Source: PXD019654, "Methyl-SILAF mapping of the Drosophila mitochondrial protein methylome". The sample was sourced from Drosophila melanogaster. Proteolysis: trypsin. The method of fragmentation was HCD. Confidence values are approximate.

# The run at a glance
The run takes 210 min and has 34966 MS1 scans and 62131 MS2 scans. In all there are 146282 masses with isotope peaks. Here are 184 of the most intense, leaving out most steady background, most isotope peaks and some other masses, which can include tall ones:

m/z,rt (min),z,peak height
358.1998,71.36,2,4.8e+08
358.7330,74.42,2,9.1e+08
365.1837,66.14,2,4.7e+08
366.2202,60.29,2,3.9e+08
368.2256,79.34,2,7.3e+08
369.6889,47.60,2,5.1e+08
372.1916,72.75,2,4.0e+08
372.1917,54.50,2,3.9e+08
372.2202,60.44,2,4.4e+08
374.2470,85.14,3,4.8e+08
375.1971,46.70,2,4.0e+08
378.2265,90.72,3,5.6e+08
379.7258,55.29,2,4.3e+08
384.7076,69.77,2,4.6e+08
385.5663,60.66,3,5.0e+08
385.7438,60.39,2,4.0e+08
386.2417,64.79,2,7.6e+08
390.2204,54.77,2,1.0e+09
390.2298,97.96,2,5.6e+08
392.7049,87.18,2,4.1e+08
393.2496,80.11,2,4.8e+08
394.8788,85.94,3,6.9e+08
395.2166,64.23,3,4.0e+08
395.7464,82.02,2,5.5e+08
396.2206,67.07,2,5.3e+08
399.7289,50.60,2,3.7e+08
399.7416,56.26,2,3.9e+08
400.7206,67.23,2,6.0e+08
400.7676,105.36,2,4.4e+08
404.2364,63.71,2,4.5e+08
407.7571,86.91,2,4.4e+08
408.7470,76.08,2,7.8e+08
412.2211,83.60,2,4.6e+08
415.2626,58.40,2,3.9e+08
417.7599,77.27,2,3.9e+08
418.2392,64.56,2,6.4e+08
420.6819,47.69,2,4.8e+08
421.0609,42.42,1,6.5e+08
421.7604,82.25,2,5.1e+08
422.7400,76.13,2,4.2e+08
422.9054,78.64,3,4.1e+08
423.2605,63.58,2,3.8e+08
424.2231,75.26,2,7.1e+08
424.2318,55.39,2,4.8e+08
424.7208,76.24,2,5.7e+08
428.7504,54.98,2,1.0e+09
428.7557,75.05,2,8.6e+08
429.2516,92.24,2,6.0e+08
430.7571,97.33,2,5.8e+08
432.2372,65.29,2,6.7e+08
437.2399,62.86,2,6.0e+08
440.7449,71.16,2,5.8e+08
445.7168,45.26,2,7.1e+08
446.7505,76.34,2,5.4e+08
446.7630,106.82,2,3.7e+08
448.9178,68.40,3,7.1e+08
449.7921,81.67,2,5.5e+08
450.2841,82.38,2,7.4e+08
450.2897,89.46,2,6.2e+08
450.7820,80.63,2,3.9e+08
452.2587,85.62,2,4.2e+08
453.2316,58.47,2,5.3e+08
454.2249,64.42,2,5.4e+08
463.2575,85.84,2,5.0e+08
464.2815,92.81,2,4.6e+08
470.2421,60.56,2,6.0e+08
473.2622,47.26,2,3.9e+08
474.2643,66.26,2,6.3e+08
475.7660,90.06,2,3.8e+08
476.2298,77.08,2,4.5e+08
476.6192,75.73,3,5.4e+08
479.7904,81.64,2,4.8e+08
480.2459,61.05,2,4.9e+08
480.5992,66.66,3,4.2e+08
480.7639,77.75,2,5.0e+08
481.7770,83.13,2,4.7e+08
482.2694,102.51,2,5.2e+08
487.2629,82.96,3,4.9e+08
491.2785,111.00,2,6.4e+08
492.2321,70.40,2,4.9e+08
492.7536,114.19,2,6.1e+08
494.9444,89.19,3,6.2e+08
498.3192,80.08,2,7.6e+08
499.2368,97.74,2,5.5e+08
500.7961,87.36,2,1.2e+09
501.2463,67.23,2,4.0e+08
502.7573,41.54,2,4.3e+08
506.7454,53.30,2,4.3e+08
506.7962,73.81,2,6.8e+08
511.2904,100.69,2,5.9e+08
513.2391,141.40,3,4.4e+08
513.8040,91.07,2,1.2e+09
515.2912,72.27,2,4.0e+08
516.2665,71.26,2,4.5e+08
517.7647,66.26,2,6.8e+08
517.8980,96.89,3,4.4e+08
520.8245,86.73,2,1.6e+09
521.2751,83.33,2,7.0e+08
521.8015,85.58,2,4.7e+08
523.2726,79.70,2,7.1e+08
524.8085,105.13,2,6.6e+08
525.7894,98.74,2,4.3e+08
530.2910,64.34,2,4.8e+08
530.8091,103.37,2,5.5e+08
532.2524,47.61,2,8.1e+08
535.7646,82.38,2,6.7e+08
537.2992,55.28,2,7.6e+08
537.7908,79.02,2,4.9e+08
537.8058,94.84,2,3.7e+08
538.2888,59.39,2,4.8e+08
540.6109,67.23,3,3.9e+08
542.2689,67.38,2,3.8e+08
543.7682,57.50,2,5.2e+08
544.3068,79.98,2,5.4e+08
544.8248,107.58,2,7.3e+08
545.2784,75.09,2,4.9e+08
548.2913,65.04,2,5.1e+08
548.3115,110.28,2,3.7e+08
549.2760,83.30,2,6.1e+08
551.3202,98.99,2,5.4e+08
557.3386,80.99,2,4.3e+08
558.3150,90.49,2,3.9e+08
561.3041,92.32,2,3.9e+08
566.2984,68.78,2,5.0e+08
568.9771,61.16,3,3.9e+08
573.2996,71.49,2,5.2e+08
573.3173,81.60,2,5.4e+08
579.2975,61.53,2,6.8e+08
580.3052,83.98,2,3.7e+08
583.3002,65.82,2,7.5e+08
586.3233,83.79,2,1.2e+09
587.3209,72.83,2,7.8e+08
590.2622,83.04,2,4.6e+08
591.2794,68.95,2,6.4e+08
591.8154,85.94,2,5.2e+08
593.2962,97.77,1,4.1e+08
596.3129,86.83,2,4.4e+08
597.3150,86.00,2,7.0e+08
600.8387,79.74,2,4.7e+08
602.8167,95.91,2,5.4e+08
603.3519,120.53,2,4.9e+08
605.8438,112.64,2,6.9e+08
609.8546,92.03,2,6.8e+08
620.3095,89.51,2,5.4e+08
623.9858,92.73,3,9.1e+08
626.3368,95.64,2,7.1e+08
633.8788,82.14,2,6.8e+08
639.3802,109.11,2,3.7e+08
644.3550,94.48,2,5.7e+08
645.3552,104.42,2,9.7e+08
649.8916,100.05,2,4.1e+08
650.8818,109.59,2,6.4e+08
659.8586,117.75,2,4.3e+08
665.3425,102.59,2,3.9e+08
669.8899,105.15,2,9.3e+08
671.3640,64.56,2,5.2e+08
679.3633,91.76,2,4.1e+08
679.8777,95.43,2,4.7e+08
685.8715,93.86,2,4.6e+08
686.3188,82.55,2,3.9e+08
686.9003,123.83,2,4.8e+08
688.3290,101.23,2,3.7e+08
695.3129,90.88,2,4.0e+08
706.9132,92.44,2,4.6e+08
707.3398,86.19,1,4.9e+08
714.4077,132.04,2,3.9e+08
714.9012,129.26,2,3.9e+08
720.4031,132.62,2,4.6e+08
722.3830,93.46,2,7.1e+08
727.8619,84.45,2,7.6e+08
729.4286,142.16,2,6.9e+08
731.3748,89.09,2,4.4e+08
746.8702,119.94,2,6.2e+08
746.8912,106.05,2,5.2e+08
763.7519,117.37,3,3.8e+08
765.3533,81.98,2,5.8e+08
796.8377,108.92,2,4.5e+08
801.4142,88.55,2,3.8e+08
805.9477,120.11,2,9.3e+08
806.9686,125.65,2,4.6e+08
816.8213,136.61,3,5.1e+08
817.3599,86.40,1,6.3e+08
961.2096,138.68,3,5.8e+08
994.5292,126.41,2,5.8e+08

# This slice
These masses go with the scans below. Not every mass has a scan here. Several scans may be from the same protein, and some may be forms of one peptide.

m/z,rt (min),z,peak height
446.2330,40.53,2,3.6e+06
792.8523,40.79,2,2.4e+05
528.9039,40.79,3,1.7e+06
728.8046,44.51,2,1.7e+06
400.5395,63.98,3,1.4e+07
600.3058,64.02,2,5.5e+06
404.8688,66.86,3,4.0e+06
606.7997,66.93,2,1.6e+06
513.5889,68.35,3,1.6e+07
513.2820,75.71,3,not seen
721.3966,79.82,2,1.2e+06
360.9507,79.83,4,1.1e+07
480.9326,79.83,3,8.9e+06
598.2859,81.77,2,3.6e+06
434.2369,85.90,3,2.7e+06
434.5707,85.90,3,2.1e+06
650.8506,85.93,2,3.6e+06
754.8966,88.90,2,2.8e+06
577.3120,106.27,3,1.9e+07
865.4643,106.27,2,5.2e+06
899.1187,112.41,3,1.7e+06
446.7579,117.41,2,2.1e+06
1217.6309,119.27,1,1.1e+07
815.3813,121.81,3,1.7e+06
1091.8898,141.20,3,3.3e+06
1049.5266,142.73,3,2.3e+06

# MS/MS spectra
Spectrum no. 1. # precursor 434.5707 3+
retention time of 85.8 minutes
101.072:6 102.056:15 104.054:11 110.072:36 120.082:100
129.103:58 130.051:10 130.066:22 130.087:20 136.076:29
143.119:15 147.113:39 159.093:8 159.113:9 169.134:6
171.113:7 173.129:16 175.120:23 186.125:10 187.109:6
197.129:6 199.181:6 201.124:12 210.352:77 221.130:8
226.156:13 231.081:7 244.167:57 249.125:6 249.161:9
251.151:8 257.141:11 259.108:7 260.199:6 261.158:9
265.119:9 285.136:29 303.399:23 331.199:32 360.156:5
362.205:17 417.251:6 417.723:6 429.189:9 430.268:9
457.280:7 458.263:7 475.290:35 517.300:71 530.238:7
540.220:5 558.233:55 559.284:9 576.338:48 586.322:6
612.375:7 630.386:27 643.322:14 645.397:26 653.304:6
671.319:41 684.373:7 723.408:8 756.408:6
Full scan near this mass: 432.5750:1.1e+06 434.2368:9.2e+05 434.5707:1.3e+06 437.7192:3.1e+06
Identified fragments: 102.056 is Imm-E | 110.072 is Imm-H | 120.082 is Imm-F | 129.103 is y1-H2O | 130.087 is y1-NH3 | 147.113 is y1 | 159.113 is int. SV-CO | 173.129 is int. LS-CO | 187.109 is int. SV | 201.124 is int. LS | 226.156 is y2-H2O | 244.167 is y2 | 257.141 is a2 | 285.136 is b2 | 331.199 is y3 | 429.189 is b4 | 430.268 is y4 | 517.300 is y5 | 530.238 is a5 | 540.220 is b5-H2O | 558.233 is b5 | 612.375 is y6-H2O | 630.386 is y6 | 643.322 is a6 | 653.304 is b6-H2O | 671.319 is b6
First choice: HFSGELLSVSPK picked at isotope +1
Conf.: near certain, 99%
Next best: -
Protein: Phosphatidylserine decarboxylase proenzyme, mitochondrial (Pisd, Q9VCE0)

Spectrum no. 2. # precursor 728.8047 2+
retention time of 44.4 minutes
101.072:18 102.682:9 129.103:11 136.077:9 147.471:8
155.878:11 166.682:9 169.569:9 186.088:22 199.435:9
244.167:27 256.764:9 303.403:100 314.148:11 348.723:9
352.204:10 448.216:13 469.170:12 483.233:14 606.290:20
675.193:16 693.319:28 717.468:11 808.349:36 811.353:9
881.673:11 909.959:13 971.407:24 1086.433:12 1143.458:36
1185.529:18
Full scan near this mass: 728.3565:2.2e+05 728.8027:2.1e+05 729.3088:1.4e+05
Identified fragments: 101.072 is Imm-Q | 136.077 is Imm-Y | 186.088 is b2 | 314.148 is b3 | 448.216 is y4 | 469.170 is b5-NH3 | 606.290 is y6 | 693.319 is y7 | 808.349 is y8 | 971.407 is y9 | 1086.433 is y10 | 1143.458 is y11
First choice: ANQGDYDSSAASDR
Conf.: near certain, 99%
Next best: -
Protein: GEO02620p1 (Dmel\CG42497, E1JGR3)

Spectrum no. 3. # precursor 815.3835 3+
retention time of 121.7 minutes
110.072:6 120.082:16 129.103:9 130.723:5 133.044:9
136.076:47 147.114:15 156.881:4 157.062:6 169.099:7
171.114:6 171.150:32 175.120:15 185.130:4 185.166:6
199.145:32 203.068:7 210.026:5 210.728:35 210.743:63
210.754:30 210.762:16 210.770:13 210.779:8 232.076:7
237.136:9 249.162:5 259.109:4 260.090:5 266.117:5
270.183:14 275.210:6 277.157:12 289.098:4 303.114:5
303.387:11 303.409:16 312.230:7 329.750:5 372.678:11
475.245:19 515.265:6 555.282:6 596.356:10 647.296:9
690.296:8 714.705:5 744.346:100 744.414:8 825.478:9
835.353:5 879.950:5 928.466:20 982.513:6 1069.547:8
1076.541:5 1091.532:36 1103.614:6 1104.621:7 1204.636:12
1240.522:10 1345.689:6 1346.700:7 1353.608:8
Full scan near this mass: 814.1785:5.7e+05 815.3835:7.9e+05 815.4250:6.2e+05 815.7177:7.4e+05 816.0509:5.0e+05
Identified fragments: 110.072 is Imm-H | 133.044 is Imm-C(cam) | 136.076 is Imm-Y | 175.120 is y1 | 203.068 is b2 | 260.090 is b3 | 372.678 is y6^2 | 475.245 is y3 | 647.296 is y5 | 690.296 is b7 | 744.346 is y6 | 835.353 is b8-H2O | 928.466 is y8 | 1091.532 is y9 | 1240.522 is b11 | 1353.608 is b12
First choice: SDGSTELYQC[Carbamidomethyl]VIYLAPGDYHR
Conf.: near certain, 99%
Next best: -
Protein: Phosphatidylserine decarboxylase proenzyme, mitochondrial (Pisd, Q9VCE0)

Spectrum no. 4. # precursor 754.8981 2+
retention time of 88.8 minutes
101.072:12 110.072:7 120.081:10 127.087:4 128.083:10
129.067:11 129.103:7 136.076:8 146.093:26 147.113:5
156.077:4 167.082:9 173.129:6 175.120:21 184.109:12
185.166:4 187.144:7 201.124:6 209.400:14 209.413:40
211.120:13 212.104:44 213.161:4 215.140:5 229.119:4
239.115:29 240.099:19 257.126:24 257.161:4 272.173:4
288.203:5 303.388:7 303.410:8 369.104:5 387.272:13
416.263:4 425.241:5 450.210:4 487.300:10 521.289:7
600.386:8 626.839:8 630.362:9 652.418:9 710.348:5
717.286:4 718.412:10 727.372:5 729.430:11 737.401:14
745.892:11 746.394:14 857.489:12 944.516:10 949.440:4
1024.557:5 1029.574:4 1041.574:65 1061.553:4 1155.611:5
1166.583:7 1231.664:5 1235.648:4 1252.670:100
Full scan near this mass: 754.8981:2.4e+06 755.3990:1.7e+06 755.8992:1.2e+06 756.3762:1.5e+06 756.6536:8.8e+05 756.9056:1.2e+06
Identified fragments: 101.072 is a1 | 175.120 is y1 | 184.109 is int. PN-CO | 212.104 is int. PN | 239.115 is b2-H2O | 240.099 is b2-NH3 | 257.126 is b2 | 288.203 is y2 | 416.263 is y3 | 450.210 is b4-H2O | 487.300 is y4 | 521.289 is y9^2 | 600.386 is y5 | 626.839 is y11^2 | 729.430 is y6 | 745.892 is prec-H2O^2 | 746.394 is prec-H2O^2 iso1 | 857.489 is y7 | 944.516 is y8 | 1041.574 is y9 | 1155.611 is y10 | 1235.648 is y11-NH3 | 1252.670 is y11
First choice: QQPNPSQELAQIR
Conf.: near certain, 99%
Next best: -
Protein: Phosphatidylserine decarboxylase proenzyme, mitochondrial (Pisd, Q9VCE0)

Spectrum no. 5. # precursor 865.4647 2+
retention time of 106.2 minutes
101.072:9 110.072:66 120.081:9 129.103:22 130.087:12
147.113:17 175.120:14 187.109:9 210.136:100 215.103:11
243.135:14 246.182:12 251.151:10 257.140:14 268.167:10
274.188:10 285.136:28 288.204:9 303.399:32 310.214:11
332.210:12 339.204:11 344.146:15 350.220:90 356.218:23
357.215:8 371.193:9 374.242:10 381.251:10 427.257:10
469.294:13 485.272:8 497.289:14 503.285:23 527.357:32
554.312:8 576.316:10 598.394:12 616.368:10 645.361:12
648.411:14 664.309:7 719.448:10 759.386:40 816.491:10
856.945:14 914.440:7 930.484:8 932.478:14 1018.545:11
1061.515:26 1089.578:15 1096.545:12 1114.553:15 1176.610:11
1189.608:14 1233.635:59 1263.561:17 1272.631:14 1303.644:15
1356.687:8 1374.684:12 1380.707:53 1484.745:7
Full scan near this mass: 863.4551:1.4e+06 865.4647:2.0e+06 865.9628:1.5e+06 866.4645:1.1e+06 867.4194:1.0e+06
Identified fragments: 101.072 is Imm-Q | 110.072 is Imm-H | 120.081 is Imm-F | 129.103 is y1-H2O | 130.087 is y1-NH3 | 147.113 is y1 | 243.135 is int. IE | 246.182 is y2 | 251.151 is int. LH | 257.140 is int. HF-CO | 285.136 is int. HF | 332.210 is b3-H2O | 350.220 is b3 | 356.218 is int. LIE | 357.215 is y3-NH3 | 371.193 is int. IEQ | 374.242 is y3 | 469.294 is a4 | 485.272 is y4-H2O | 497.289 is b4 | 503.285 is y4 | 554.312 is b5 | 616.368 is y5 | 759.386 is y14^2 | 816.491 is y7 | 856.945 is prec-NH3^2 | 914.440 is b9 | 1018.545 is y9 | 1089.578 is y10 | 1096.545 is b11-H2O | 1114.553 is b11 | 1176.610 is y11 | 1233.635 is y12 | 1356.687 is b13 | 1380.707 is y13 | 1484.745 is b14
First choice: VLHFGSASDSLIEQVK
Conf.: near certain, 99%
Next best: -
Protein: Phosphatidylserine decarboxylase proenzyme, mitochondrial (Pisd, Q9VCE0)

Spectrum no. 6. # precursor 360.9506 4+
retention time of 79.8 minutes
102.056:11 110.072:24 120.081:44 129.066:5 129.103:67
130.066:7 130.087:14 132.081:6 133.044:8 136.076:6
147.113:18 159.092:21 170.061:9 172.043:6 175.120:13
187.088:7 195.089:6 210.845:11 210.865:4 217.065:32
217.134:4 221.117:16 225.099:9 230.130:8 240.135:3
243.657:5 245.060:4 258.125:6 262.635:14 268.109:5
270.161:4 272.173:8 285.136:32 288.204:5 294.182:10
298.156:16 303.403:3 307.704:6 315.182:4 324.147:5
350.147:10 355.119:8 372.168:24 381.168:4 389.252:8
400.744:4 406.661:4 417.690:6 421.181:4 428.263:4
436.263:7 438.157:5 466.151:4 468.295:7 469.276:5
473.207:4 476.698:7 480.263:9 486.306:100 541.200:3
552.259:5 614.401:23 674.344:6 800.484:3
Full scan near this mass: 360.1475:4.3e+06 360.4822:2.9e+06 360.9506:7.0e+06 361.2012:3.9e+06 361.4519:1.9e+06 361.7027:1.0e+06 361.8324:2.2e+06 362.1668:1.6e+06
Identified fragments: 110.072 is Imm-H | 120.081 is Imm-F | 159.092 is Imm-W | 175.120 is y1 | 225.099 is int. HS | 230.130 is int. AW-CO | 243.657 is y4^2 | 258.125 is int. AW | 285.136 is b2 | 288.204 is y2 | 307.704 is y5^2 | 315.182 is int. WK | 372.168 is b3 | 389.252 is y3 | 400.744 is y6^2 | 436.263 is y7^2 | 468.295 is y4-H2O | 469.276 is y4-NH3 | 486.306 is y4 | 552.259 is b5-H2O | 614.401 is y5 | 800.484 is y6
First choice: FHSPTAWKPTIR
Conf.: near certain, 99%
Next best: -
Protein: Phosphatidylserine decarboxylase proenzyme, mitochondrial (Pisd, Q9VCE0)

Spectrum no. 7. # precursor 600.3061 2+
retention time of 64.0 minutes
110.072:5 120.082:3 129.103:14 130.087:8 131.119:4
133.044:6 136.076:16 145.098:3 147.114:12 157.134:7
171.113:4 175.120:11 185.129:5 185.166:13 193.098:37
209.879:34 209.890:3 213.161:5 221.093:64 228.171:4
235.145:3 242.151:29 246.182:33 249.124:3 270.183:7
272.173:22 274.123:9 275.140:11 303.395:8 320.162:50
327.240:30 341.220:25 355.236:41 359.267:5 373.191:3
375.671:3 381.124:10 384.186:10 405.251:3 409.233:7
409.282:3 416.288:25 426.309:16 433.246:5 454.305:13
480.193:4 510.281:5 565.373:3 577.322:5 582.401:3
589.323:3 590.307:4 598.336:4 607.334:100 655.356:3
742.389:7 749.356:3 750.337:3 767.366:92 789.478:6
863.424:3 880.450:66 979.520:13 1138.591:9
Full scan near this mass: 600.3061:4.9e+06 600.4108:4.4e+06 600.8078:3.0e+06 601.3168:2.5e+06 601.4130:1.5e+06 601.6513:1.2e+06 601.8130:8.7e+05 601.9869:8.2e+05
Identified fragments: 110.072 is Imm-H | 133.044 is Imm-C(cam) | 136.076 is Imm-Y | 175.120 is y1 | 185.166 is int. VI-CO | 193.098 is a2 | 213.161 is int. VI | 221.093 is b2 | 272.173 is y2 | 274.123 is int. IC[Carbamidomethyl] | 320.162 is b3 | 373.191 is int. VIC[Carbamidomethyl] | 375.671 is y6-NH3^2 | 384.186 is y6^2 | 405.251 is a4 | 409.233 is y3 | 433.246 is b4 | 510.281 is y4 | 589.323 is y5-H2O | 590.307 is y5-NH3 | 607.334 is y5 | 749.356 is y6-H2O | 750.337 is y6-NH3 | 767.366 is y6 | 863.424 is y7-NH3 | 880.450 is y7 | 979.520 is y8
First choice: GYVIC[Carbamidomethyl]PTHPR
Conf.: near certain, 99%
Next best: -
Protein: Ribosomal protein (mRpL36, Q9I7Q9)

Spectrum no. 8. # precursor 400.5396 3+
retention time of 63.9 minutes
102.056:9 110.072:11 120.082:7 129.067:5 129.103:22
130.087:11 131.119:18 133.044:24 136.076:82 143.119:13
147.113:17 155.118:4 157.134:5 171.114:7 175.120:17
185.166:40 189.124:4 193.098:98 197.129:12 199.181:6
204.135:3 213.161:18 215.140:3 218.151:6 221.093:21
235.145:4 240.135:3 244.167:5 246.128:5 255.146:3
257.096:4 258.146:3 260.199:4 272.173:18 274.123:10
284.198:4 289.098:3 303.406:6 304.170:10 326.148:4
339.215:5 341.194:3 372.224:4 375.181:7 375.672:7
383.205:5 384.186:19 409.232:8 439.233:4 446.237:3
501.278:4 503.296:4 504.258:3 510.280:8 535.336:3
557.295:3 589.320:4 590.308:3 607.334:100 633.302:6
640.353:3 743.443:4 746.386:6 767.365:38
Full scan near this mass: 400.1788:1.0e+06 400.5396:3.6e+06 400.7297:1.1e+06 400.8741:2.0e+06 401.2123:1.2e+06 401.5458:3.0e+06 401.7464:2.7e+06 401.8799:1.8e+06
The same neutral mass as scan 7, at another charge and at about the same time. The peaks in common include scan 7's b2, y1, y2, y3, y4, y5, y6 and y6^2.
Identified fragments: 110.072 is Imm-H | 133.044 is Imm-C(cam) | 136.076 is Imm-Y | 175.120 is y1 | 185.166 is int. VI-CO | 193.098 is a2 | 213.161 is int. VI | 221.093 is b2 | 246.128 is int. IC[Carbamidomethyl]-CO | 255.146 is y2-NH3 | 272.173 is y2 | 274.123 is int. IC[Carbamidomethyl] | 304.170 is y5^2 | 375.181 is y6-H2O^2 | 375.672 is y6-NH3^2 | 384.186 is y6^2 | 409.232 is y3 | 510.280 is y4 | 589.320 is y5-H2O | 590.308 is y5-NH3 | 607.334 is y5 | 767.365 is y6
First choice: GYVIC[Carbamidomethyl]PTHPR
Conf.: near certain, 99%
Next best: -
Protein: Ribosomal protein (mRpL36, Q9I7Q9)

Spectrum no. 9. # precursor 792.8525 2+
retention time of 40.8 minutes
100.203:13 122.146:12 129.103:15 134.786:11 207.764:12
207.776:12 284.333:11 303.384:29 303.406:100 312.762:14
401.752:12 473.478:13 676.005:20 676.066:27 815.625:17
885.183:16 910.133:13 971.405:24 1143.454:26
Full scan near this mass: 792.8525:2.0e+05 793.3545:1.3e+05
Identified fragments: 971.405 is y9 | 1143.454 is y11
First choice: KANQGDYDSSAASDR
Conf.: toss-up, 60%
Next best: -
Protein: GEO02620p1 (Dmel\CG42497, E1JGR3), if the peptide is right

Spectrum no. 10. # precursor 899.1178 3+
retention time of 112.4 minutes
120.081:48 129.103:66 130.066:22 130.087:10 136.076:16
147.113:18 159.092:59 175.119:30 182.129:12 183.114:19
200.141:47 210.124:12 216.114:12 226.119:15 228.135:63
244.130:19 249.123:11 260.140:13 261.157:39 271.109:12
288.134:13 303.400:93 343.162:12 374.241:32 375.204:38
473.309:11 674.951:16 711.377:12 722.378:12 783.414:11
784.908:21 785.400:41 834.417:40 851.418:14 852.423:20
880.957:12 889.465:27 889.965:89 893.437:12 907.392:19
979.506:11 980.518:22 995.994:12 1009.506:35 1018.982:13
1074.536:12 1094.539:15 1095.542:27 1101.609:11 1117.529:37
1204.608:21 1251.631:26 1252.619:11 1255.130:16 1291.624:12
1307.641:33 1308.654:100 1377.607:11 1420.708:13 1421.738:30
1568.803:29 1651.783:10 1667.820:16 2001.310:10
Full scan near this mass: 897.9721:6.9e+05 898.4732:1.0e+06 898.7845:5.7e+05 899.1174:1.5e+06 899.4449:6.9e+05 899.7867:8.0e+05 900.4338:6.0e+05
Identified fragments: 120.081 is Imm-F | 129.103 is y1-H2O | 130.087 is y1-NH3 | 136.076 is Imm-Y | 147.113 is y1 | 159.092 is Imm-W | 244.130 is y2-NH3 | 260.140 is a2 | 261.157 is y2 | 288.134 is b2 | 374.241 is y3 | 473.309 is y4 | 834.417 is y14^2 | 1009.506 is b9-H2O | 1291.624 is b12-NH3 | 1308.654 is b12 | 1667.820 is y14
First choice: WTGFNVGKHPPSTYEYDELVLNK picked at isotope +1
Conf.: very likely, 90%
Next best: -
Protein: Phosphatidylserine decarboxylase proenzyme, mitochondrial (Pisd, Q9VCE0)

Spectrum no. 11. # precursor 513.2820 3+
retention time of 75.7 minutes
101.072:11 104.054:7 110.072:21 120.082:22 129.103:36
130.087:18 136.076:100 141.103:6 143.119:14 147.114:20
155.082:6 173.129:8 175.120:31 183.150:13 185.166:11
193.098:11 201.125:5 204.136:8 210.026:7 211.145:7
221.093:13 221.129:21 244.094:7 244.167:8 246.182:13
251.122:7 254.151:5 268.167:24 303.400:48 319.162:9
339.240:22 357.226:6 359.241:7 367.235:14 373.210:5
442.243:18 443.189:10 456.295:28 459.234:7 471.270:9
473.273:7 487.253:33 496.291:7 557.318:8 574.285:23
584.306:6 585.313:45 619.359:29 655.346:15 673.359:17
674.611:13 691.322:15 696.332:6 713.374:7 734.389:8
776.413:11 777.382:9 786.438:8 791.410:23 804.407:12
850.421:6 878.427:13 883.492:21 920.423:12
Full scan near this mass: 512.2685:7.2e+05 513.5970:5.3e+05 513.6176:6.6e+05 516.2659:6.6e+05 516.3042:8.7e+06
Identified fragments: 101.072 is Imm-Q | 129.103 is y1-H2O | 130.087 is y1-NH3 | 147.114 is y1 | 185.166 is a2 | 204.136 is y2 | 244.094 is int. ADG | 319.162 is y3 | 443.189 is int. DQQA | 487.253 is y5 | 574.285 is y6 | 584.306 is b5 | 655.346 is b6 | 673.359 is y7 | 734.389 is b7-H2O | 786.438 is y8 | 883.492 is y9
First choice: VIDQQAPLVSPADGK
Conf.: near certain, 99%
Next best: -
Protein: Phosphatidylserine decarboxylase proenzyme, mitochondrial (Pisd, Q9VCE0)

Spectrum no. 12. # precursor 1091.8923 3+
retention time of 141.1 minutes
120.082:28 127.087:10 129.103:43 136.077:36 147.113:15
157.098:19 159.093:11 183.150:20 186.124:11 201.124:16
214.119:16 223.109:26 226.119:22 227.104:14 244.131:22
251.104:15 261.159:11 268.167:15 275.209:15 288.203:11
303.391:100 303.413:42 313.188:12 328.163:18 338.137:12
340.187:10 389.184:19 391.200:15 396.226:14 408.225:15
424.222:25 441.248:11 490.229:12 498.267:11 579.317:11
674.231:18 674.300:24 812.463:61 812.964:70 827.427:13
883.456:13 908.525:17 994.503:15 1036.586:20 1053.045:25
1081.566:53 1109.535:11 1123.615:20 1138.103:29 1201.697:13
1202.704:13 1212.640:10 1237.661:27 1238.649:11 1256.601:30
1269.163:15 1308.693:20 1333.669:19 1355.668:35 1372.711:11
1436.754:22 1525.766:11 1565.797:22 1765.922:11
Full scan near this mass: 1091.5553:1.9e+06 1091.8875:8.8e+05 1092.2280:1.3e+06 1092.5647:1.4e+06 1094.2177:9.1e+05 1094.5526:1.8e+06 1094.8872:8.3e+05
Identified fragments: 120.082 is Imm-F | 129.103 is a2 | 136.077 is Imm-Y | 147.113 is y1 | 157.098 is b2 | 226.119 is b3-H2O | 244.131 is b3 | 268.167 is int. LGP | 275.209 is y2 | 313.188 is int. QAL | 338.137 is int. SYS | 340.187 is int. PLE | 389.184 is b4-H2O | 883.456 is y17^2 | 908.525 is y8 | 1036.586 is y10 | 1053.045 is y20^2 | 1081.566 is y21^2 | 1123.615 is y11 | 1138.103 is y22^2 | 1237.661 is y12 | 1269.163 is y24^2 | 1308.693 is y13 | 1333.669 is y25^2 | 1436.754 is y14 | 1565.797 is y15 | 1765.922 is y17
First choice: GVSYSIEDFLGPLETVEQANSGASYAQALKK picked at isotope +1
Conf.: near certain, 99%
Next best: -
Protein: Phosphatidylserine decarboxylase proenzyme, mitochondrial (Pisd, Q9VCE0)

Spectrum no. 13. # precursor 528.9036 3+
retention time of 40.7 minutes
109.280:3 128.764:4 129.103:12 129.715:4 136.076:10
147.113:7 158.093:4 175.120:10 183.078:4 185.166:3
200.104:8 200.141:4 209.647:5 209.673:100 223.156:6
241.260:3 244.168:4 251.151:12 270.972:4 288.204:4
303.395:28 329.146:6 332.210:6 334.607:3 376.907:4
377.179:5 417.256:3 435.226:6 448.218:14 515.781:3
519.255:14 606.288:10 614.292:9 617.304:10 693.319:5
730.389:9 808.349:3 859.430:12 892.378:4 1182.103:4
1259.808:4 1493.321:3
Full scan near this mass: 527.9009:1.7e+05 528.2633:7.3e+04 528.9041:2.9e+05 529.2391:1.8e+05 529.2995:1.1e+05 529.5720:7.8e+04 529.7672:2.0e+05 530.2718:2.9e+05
Compared with scan 2, this peptide measures about 128.09 Da heavier. Recurring here: scan 2's y4, y6, y7 and y8.
Identified fragments: 136.076 is Imm-Y | 158.093 is y1-NH3 | 175.120 is y1 | 200.141 is b2 | 377.179 is y3 | 448.218 is y4 | 519.255 is y5 | 606.288 is y6 | 614.292 is b6 | 693.319 is y7 | 808.349 is y8 | 892.378 is b8
First choice: KANQGDYDSSAASDR
Conf.: near certain, 99%
Next best: -
Protein: GEO02620p1 (Dmel\CG42497, E1JGR3)
Probably mixed in: AQEIAQENR/2 at m/z 529.77, with 200.104 is b2 | 329.146 is b3 | 617.304 is y5 | 730.389 is y6 | 859.430 is y7

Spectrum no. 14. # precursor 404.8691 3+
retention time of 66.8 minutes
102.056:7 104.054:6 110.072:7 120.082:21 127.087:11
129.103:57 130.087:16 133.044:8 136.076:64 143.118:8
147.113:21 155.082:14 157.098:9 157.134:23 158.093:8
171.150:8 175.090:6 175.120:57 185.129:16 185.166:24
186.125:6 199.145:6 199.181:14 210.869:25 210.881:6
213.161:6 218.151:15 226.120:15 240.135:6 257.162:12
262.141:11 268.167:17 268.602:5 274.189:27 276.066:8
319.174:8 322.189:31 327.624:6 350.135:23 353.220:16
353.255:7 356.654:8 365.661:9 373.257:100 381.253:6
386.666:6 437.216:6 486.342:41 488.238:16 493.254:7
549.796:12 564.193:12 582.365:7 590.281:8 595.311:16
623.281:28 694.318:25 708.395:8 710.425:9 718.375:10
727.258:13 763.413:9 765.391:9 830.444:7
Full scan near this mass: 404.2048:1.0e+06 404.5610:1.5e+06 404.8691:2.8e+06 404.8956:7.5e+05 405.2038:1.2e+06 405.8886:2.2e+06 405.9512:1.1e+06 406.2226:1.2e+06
Identified fragments: 133.044 is a1 | 136.076 is Imm-Y | 158.093 is y1-NH3 | 175.120 is y1 | 257.162 is y2-NH3 | 274.189 is y2 | 373.257 is y3 | 486.342 is y4 | 564.193 is b4 | 727.258 is b5
First choice: C[Carbamidomethyl]KDC[Carbamidomethyl]YIVVR
Conf.: near certain, 98%
Next best: -
Protein: Ribosomal protein (mRpL36, Q9I7Q9)

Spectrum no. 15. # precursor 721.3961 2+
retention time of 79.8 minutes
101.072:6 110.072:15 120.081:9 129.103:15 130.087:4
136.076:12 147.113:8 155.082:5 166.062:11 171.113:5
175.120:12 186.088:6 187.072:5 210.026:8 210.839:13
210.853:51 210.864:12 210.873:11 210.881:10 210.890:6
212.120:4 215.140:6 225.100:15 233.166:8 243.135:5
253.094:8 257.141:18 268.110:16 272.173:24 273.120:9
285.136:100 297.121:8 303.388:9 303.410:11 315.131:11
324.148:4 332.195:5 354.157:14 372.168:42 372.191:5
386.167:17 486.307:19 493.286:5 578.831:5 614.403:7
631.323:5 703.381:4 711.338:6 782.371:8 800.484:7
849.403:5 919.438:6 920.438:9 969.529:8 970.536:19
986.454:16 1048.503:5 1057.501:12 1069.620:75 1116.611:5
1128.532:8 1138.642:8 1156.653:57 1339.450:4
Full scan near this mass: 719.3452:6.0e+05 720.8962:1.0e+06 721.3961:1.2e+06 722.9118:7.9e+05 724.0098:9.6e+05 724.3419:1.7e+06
Identified fragments: 110.072 is Imm-H | 120.081 is Imm-F | 175.120 is y1 | 215.140 is int. TI | 225.100 is int. HS | 257.141 is a2 | 285.136 is b2 | 354.157 is b3-H2O | 372.168 is b3 | 486.307 is y4 | 578.831 is y10^2 | 614.403 is y5 | 800.484 is y6 | 1069.620 is y9 | 1138.642 is y10-H2O | 1156.653 is y10
First choice: FHSPTAWKPTIR picked at isotope +1
Conf.: near certain, 99%
Next best: -
Protein: Phosphatidylserine decarboxylase proenzyme, mitochondrial (Pisd, Q9VCE0)

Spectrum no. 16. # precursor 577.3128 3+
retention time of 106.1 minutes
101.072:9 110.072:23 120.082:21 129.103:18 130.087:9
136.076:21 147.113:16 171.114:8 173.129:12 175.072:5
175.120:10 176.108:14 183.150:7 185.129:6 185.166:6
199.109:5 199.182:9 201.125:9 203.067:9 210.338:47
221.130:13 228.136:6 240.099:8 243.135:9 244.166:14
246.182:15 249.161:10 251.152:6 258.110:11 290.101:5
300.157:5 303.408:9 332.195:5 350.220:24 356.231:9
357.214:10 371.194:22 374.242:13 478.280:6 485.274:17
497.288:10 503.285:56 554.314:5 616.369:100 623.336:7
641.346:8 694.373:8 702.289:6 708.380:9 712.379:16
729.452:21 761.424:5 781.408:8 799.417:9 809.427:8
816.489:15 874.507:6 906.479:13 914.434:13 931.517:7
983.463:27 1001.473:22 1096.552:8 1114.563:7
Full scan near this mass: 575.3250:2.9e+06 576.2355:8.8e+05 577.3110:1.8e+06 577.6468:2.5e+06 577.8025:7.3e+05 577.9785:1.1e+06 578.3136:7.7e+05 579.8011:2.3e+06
The same neutral mass as scan 5, in a different charge state and at about the same time. Shared peaks include that scan's b9, b11, y1, y2, y3, y4, y5 and y7.
Identified fragments: 101.072 is Imm-Q | 110.072 is Imm-H | 120.082 is Imm-F | 129.103 is y1-H2O | 130.087 is y1-NH3 | 147.113 is y1 | 173.129 is int. SL-CO | 175.072 is int. SD-CO | 185.166 is a2 | 201.125 is int. SL | 203.067 is int. SD | 228.136 is int. QV | 240.099 is int. EQ-H2O | 243.135 is int. IE | 246.182 is y2 | 251.152 is int. LH | 258.110 is int. EQ | 290.101 is int. SDS | 350.220 is b3 | 356.231 is y3-H2O | 357.214 is y3-NH3 | 371.194 is int. IEQ | 374.242 is y3 | 485.274 is y4-H2O | 497.288 is b4 | 503.285 is y4 | 554.314 is b5 | 616.369 is y5 | 623.336 is b6-H2O | 641.346 is b6 | 694.373 is b7-H2O | 712.379 is b7 | 729.452 is y6 | 781.408 is b8-H2O | 799.417 is b8 | 816.489 is y7 | 914.434 is b9 | 931.517 is y8 | 983.463 is b10-H2O | 1001.473 is b10 | 1096.552 is b11-H2O | 1114.563 is b11
First choice: VLHFGSASDSLIEQVK
Conf.: near certain, 99%
Next best: -
Protein: Phosphatidylserine decarboxylase proenzyme, mitochondrial (Pisd, Q9VCE0)

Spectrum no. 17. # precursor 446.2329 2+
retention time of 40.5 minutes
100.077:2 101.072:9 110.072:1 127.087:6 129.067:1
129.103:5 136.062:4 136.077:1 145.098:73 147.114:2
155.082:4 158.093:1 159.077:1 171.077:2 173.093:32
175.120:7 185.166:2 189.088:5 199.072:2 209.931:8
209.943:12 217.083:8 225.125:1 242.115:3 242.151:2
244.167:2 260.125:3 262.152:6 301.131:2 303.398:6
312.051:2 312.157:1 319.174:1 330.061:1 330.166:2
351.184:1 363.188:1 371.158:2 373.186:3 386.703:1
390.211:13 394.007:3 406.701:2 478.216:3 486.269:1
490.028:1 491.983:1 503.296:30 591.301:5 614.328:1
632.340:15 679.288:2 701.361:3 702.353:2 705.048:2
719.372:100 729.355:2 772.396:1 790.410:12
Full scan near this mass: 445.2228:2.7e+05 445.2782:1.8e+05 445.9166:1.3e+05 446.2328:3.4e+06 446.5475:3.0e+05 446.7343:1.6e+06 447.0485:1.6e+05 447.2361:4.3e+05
Identified fragments: 101.072 is Imm-Q | 145.098 is a2 | 155.082 is b2-H2O | 158.093 is y1-NH3 | 159.077 is int. AS | 173.093 is b2 | 175.120 is y1 | 189.088 is int. SE-CO | 199.072 is int. SE-H2O | 217.083 is int. SE | 242.115 is b3-H2O | 242.151 is int. LQ | 260.125 is b3 | 262.152 is y2 | 312.157 is int. SEL-H2O | 330.166 is int. SEL | 351.184 is y6-H2O^2 | 371.158 is b4-H2O | 373.186 is y3-NH3 | 386.703 is y7-H2O^2 | 390.211 is y3 | 486.269 is y4-NH3 | 503.296 is y4 | 614.328 is y5-H2O | 632.340 is y5 | 701.361 is y6-H2O | 719.372 is y6 | 772.396 is y7-H2O | 790.410 is y7
First choice: TASELQSR
Conf.: near certain, 99%
Next best: -
Protein: Phosphatidylserine decarboxylase proenzyme, mitochondrial (Pisd, Q9VCE0)

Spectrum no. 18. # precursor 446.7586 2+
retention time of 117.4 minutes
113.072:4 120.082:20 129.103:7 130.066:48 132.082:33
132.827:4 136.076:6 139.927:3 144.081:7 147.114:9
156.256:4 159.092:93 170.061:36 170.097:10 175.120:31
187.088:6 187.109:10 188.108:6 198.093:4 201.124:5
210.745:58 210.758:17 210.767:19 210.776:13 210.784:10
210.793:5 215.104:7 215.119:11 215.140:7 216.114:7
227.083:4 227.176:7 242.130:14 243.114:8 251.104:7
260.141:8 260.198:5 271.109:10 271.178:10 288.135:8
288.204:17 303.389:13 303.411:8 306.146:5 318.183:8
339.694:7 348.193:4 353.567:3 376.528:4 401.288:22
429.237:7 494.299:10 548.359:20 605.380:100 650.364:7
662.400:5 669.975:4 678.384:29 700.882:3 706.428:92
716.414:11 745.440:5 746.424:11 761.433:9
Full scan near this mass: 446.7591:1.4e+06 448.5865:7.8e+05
Identified fragments: 120.082 is Imm-F | 159.092 is Imm-W | 175.120 is y1 | 227.176 is int. LL | 260.141 is a2 | 271.178 is y2-NH3 | 288.135 is b2 | 288.204 is y2 | 306.146 is int. TGF | 318.183 is int. GFL | 401.288 is y3 | 548.359 is y4 | 605.380 is y5 | 706.428 is y6
First choice: WTGFLLR
Conf.: near certain, 99%
Next best: -
Protein: Phosphatidylserine decarboxylase proenzyme, mitochondrial (Pisd, Q9VCE0)

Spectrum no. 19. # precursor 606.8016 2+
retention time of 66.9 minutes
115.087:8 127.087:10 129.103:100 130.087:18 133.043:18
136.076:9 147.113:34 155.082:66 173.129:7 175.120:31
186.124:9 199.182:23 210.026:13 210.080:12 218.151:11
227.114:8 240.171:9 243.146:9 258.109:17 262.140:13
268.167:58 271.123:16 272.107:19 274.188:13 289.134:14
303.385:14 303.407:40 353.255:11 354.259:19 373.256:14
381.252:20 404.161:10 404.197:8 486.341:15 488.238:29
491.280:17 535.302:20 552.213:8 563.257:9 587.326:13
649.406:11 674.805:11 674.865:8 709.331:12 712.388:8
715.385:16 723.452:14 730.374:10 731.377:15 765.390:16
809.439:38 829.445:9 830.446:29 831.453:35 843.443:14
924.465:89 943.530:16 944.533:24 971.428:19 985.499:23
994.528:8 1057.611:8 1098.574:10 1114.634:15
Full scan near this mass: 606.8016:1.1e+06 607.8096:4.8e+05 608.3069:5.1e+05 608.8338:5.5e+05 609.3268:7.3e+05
Same neutral mass as scan 14, in a different charge state and at about the same time. The peaks in common include that scan's y1, y2, y3 and y4.
Identified fragments: 133.043 is a1 | 136.076 is Imm-Y | 175.120 is y1 | 271.123 is b2-H2O | 272.107 is b2-NH3 | 274.188 is y2 | 289.134 is b2 | 373.256 is y3 | 404.161 is b3 | 486.341 is y4 | 552.213 is int. DC[Carbamidomethyl]YI | 649.406 is y5 | 809.439 is y6 | 924.465 is y7
First choice: C[Carbamidomethyl]KDC[Carbamidomethyl]YIVVR
Conf.: near certain, 99%
Next best: -
Protein: Ribosomal protein (mRpL36, Q9I7Q9)

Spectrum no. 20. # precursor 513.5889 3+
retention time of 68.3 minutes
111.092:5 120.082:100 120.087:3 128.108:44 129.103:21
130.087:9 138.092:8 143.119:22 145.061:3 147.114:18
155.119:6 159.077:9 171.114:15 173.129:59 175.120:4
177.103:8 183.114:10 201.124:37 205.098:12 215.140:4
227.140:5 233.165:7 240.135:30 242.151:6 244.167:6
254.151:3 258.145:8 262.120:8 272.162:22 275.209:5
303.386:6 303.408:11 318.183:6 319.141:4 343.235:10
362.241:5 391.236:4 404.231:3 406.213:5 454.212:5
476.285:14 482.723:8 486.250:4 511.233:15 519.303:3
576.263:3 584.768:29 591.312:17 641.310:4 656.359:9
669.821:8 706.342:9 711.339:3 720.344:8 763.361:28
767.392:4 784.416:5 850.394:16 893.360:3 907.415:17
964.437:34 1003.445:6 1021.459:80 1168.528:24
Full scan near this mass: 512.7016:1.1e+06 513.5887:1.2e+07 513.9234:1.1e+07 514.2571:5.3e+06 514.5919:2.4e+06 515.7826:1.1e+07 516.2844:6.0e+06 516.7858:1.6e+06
Identified fragments: 120.082 is Imm-F | 129.103 is y1-H2O | 130.087 is y1-NH3 | 143.119 is int. GL-CO | 145.061 is int. GS | 147.114 is y1 | 159.077 is int. TG | 171.114 is int. GL | 173.129 is a2 | 177.103 is int. FG-CO | 183.114 is b2-H2O | 201.124 is b2 | 205.098 is int. FG | 240.135 is b3-H2O | 254.151 is int. TGL-H2O | 258.145 is b3 | 262.120 is int. FGG | 272.162 is int. TGL | 275.209 is y2 | 318.183 is int. GLF | 319.141 is int. FGGG | 362.241 is y3 | 454.212 is y9^2 | 476.285 is y4 | 482.723 is y10^2 | 511.233 is y11^2 | 584.768 is y12^2 | 591.312 is y5 | 641.310 is y13^2 | 669.821 is y14^2 | 706.342 is y6 | 711.339 is y15-H2O^2 | 720.344 is y15^2 | 763.361 is y7 | 850.394 is y8 | 907.415 is y9 | 964.437 is y10 | 1003.445 is y11-H2O | 1021.459 is y11 | 1168.528 is y12
First choice: VTGLFGGGSGDDNSKK
Conf.: likely, 75%
Next best: -

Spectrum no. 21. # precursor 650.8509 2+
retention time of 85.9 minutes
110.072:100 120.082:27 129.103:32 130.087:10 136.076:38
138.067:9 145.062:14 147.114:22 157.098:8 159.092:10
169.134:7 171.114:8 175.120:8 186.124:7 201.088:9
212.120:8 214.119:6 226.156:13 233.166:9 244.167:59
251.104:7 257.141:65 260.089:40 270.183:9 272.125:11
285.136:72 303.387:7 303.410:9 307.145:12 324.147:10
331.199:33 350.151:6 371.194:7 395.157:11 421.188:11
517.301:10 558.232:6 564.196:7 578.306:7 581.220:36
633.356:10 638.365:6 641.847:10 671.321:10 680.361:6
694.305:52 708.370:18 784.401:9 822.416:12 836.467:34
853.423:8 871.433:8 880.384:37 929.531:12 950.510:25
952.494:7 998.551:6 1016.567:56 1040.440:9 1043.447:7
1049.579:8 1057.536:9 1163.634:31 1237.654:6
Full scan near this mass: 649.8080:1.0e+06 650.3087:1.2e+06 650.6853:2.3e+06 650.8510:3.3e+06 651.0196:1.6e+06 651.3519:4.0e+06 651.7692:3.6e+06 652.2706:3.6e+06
Identified fragments: 110.072 is Imm-H | 120.082 is Imm-F | 129.103 is y1-H2O | 130.087 is y1-NH3 | 147.114 is y1 | 226.156 is y2-H2O | 244.167 is y2 | 257.141 is a2 | 285.136 is b2 | 331.199 is y3 | 371.194 is int. SVSP | 517.301 is y5 | 558.232 is b5 | 641.847 is prec-H2O^2 | 671.321 is b6 | 784.401 is b7 | 853.423 is b8-H2O | 871.433 is b8 | 929.531 is y9 | 952.494 is b9-H2O | 998.551 is y10-H2O | 1016.567 is y10 | 1057.536 is b10 | 1163.634 is y11
First choice: HFSGELLSVSPK
Conf.: near certain, 99%
Next best: -
Protein: Phosphatidylserine decarboxylase proenzyme, mitochondrial (Pisd, Q9VCE0)
Probably mixed in: SGDYWLC[Carbamidomethyl]NC[Carbamidomethyl]K/2 at m/z 651.77, with 145.062 is b2 | 260.089 is b3 | 307.145 is y2 | 421.188 is y3 | 581.220 is y4 | 694.305 is y5 | 880.384 is y6 | 1043.447 is y7

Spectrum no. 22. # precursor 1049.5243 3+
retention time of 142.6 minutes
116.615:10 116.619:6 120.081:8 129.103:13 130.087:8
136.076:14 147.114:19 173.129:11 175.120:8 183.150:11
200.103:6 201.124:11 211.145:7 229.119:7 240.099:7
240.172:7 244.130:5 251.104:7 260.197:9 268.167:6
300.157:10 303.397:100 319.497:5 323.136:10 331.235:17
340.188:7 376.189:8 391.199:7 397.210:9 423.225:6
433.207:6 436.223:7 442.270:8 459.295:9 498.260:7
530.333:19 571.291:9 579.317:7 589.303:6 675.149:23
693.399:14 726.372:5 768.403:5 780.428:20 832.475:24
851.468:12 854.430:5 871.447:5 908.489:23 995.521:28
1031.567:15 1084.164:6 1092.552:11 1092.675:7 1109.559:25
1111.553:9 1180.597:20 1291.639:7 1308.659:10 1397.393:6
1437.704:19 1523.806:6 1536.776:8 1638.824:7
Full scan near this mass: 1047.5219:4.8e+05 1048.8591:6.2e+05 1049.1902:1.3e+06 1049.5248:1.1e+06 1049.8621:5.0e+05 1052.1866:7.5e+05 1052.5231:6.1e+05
Identified fragments: 120.081 is Imm-F | 129.103 is a2 | 130.087 is y1-NH3 | 136.076 is Imm-Y | 147.114 is y1 | 173.129 is int. SI-CO | 183.150 is int. PL-CO | 200.103 is int. QA | 201.124 is int. SI | 211.145 is int. PL | 229.119 is int. VE | 244.130 is b3 | 251.104 is int. SY | 260.197 is y2 | 268.167 is int. LGP | 331.235 is y3 | 340.188 is int. PLE | 376.189 is int. DFL | 397.210 is int. GPLE | 433.207 is int. DFLG | 442.270 is y4-NH3 | 459.295 is y4 | 498.260 is y10^2 | 530.333 is y5 | 589.303 is b6-H2O | 693.399 is y6 | 780.428 is y7 | 851.468 is y8 | 908.489 is y9 | 995.521 is y10 | 1109.559 is y11 | 1180.597 is y12 | 1291.639 is y13-NH3 | 1308.659 is y13 | 1437.704 is y14 | 1536.776 is y15
First choice: GVSYSIEDFLGPLETVEQANSGASYAQALK picked at isotope +2
Conf.: near certain, 99%
Next best: -
Protein: Phosphatidylserine decarboxylase proenzyme, mitochondrial (Pisd, Q9VCE0)

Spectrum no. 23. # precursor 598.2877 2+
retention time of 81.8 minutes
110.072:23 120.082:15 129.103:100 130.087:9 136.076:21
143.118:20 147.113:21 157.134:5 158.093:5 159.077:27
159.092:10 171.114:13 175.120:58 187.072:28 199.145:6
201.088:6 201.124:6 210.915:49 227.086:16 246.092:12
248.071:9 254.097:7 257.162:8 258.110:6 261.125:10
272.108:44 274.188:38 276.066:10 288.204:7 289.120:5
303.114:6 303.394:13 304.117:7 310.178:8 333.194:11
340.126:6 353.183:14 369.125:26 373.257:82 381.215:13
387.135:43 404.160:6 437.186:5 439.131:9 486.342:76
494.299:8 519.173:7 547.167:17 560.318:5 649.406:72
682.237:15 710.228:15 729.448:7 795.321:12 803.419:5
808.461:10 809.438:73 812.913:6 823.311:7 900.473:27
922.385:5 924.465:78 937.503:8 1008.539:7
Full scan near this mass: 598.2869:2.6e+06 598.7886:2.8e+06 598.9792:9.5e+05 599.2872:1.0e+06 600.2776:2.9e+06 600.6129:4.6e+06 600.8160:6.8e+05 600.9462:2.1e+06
Against scan 14, the neutral mass is about 17.02 Da lighter. Shared peaks include scan 14's y1, y2, y3 and y4. Shifted by that mass: scan 14's b4 to 547.167, b5 to 710.228.
Identified fragments: 136.076 is Imm-Y | 158.093 is y1-NH3 | 175.120 is y1 | 199.145 is int. VV | 248.071 is int. DC[Carbamidomethyl]-CO | 254.097 is b2-H2O | 257.162 is y2-NH3 | 272.108 is b2 | 274.188 is y2 | 276.066 is int. DC[Carbamidomethyl] | 369.125 is b3-H2O | 373.257 is y3 | 387.135 is b3 | 404.160 is int. KDC[Carbamidomethyl] | 437.186 is int. C[Carbamidomethyl]YI | 439.131 is int. DC[Carbamidomethyl]Y | 486.342 is y4 | 519.173 is a4 | 547.167 is b4 | 649.406 is y5 | 682.237 is a5 | 710.228 is b5 | 795.321 is a6 | 809.438 is y6 | 823.311 is b6 | 922.385 is b7 | 924.465 is y7
First choice: C[Pyro-carbamidomethyl]KDC[Carbamidomethyl]YIVVR
Conf.: likely, 75%
Next best: -
Protein: Ribosomal protein (mRpL36, Q9I7Q9), if the peptide is right

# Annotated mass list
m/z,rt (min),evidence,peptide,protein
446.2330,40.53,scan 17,TASELQSR,Pisd
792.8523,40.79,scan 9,KANQGDYDSSAASDR (uncertain),"GEO02620p1 (E1JGR3), if the peptide is right"
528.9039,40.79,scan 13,KANQGDYDSSAASDR,GEO02620p1 (E1JGR3)
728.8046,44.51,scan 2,ANQGDYDSSAASDR,GEO02620p1 (E1JGR3)
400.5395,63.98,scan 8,GYVIC[Carbamidomethyl]PTHPR,mRpL36
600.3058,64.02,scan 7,GYVIC[Carbamidomethyl]PTHPR,mRpL36
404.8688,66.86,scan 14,C[Carbamidomethyl]KDC[Carbamidomethyl]YIVVR,mRpL36
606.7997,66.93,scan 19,C[Carbamidomethyl]KDC[Carbamidomethyl]YIVVR,mRpL36
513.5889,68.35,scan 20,VTGLFGGGSGDDNSKK (uncertain),-
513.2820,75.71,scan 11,VIDQQAPLVSPADGK,Pisd
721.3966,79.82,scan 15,FHSPTAWKPTIR picked at isotope +1,Pisd
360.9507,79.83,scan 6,FHSPTAWKPTIR,Pisd
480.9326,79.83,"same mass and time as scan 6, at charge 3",FHSPTAWKPTIR,Pisd
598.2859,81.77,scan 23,C[Pyro-carbamidomethyl]KDC[Carbamidomethyl]YIVVR (uncertain),"mRpL36, if the peptide is right"
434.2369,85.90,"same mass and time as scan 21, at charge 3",HFSGELLSVSPK,Pisd
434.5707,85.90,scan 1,HFSGELLSVSPK picked at isotope +1,Pisd
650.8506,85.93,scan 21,HFSGELLSVSPK,Pisd
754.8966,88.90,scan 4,QQPNPSQELAQIR,Pisd
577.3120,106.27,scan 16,VLHFGSASDSLIEQVK,Pisd
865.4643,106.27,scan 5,VLHFGSASDSLIEQVK,Pisd
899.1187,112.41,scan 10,WTGFNVGKHPPSTYEYDELVLNK picked at isotope +1,Pisd
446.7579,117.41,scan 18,WTGFLLR,Pisd
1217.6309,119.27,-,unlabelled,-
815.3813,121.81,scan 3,SDGSTELYQC[Carbamidomethyl]VIYLAPGDYHR,Pisd
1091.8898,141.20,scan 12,GVSYSIEDFLGPLETVEQANSGASYAQALKK picked at isotope +1,Pisd
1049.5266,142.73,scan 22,GVSYSIEDFLGPLETVEQANSGASYAQALK picked at isotope +2,Pisd

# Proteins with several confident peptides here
- Scans 1, 3, 4, 5, 6, 10, 11, 12, 15, 16, 17, 18, 21 and 22: 11 peptides of Phosphatidylserine decarboxylase proenzyme, mitochondrial (Pisd, Q9VCE0). These scans cover residues 77-89, 96-102, 131-138, 208-269, 271-303, 305-316 and 368-390 of its 447 residues.
- Scans 2 and 13: 2 peptides of GEO02620p1 (Dmel\CG42497, E1JGR3). These scans cover residues 47-61 of its 65 residues. Scan 9 may belong here too.
- Scans 7, 8, 14 and 19: 2 peptides of Ribosomal protein (mRpL36, Q9I7Q9). These scans cover residues 80-88 and 92-101 of its 128 residues. Scan 23 may belong here too.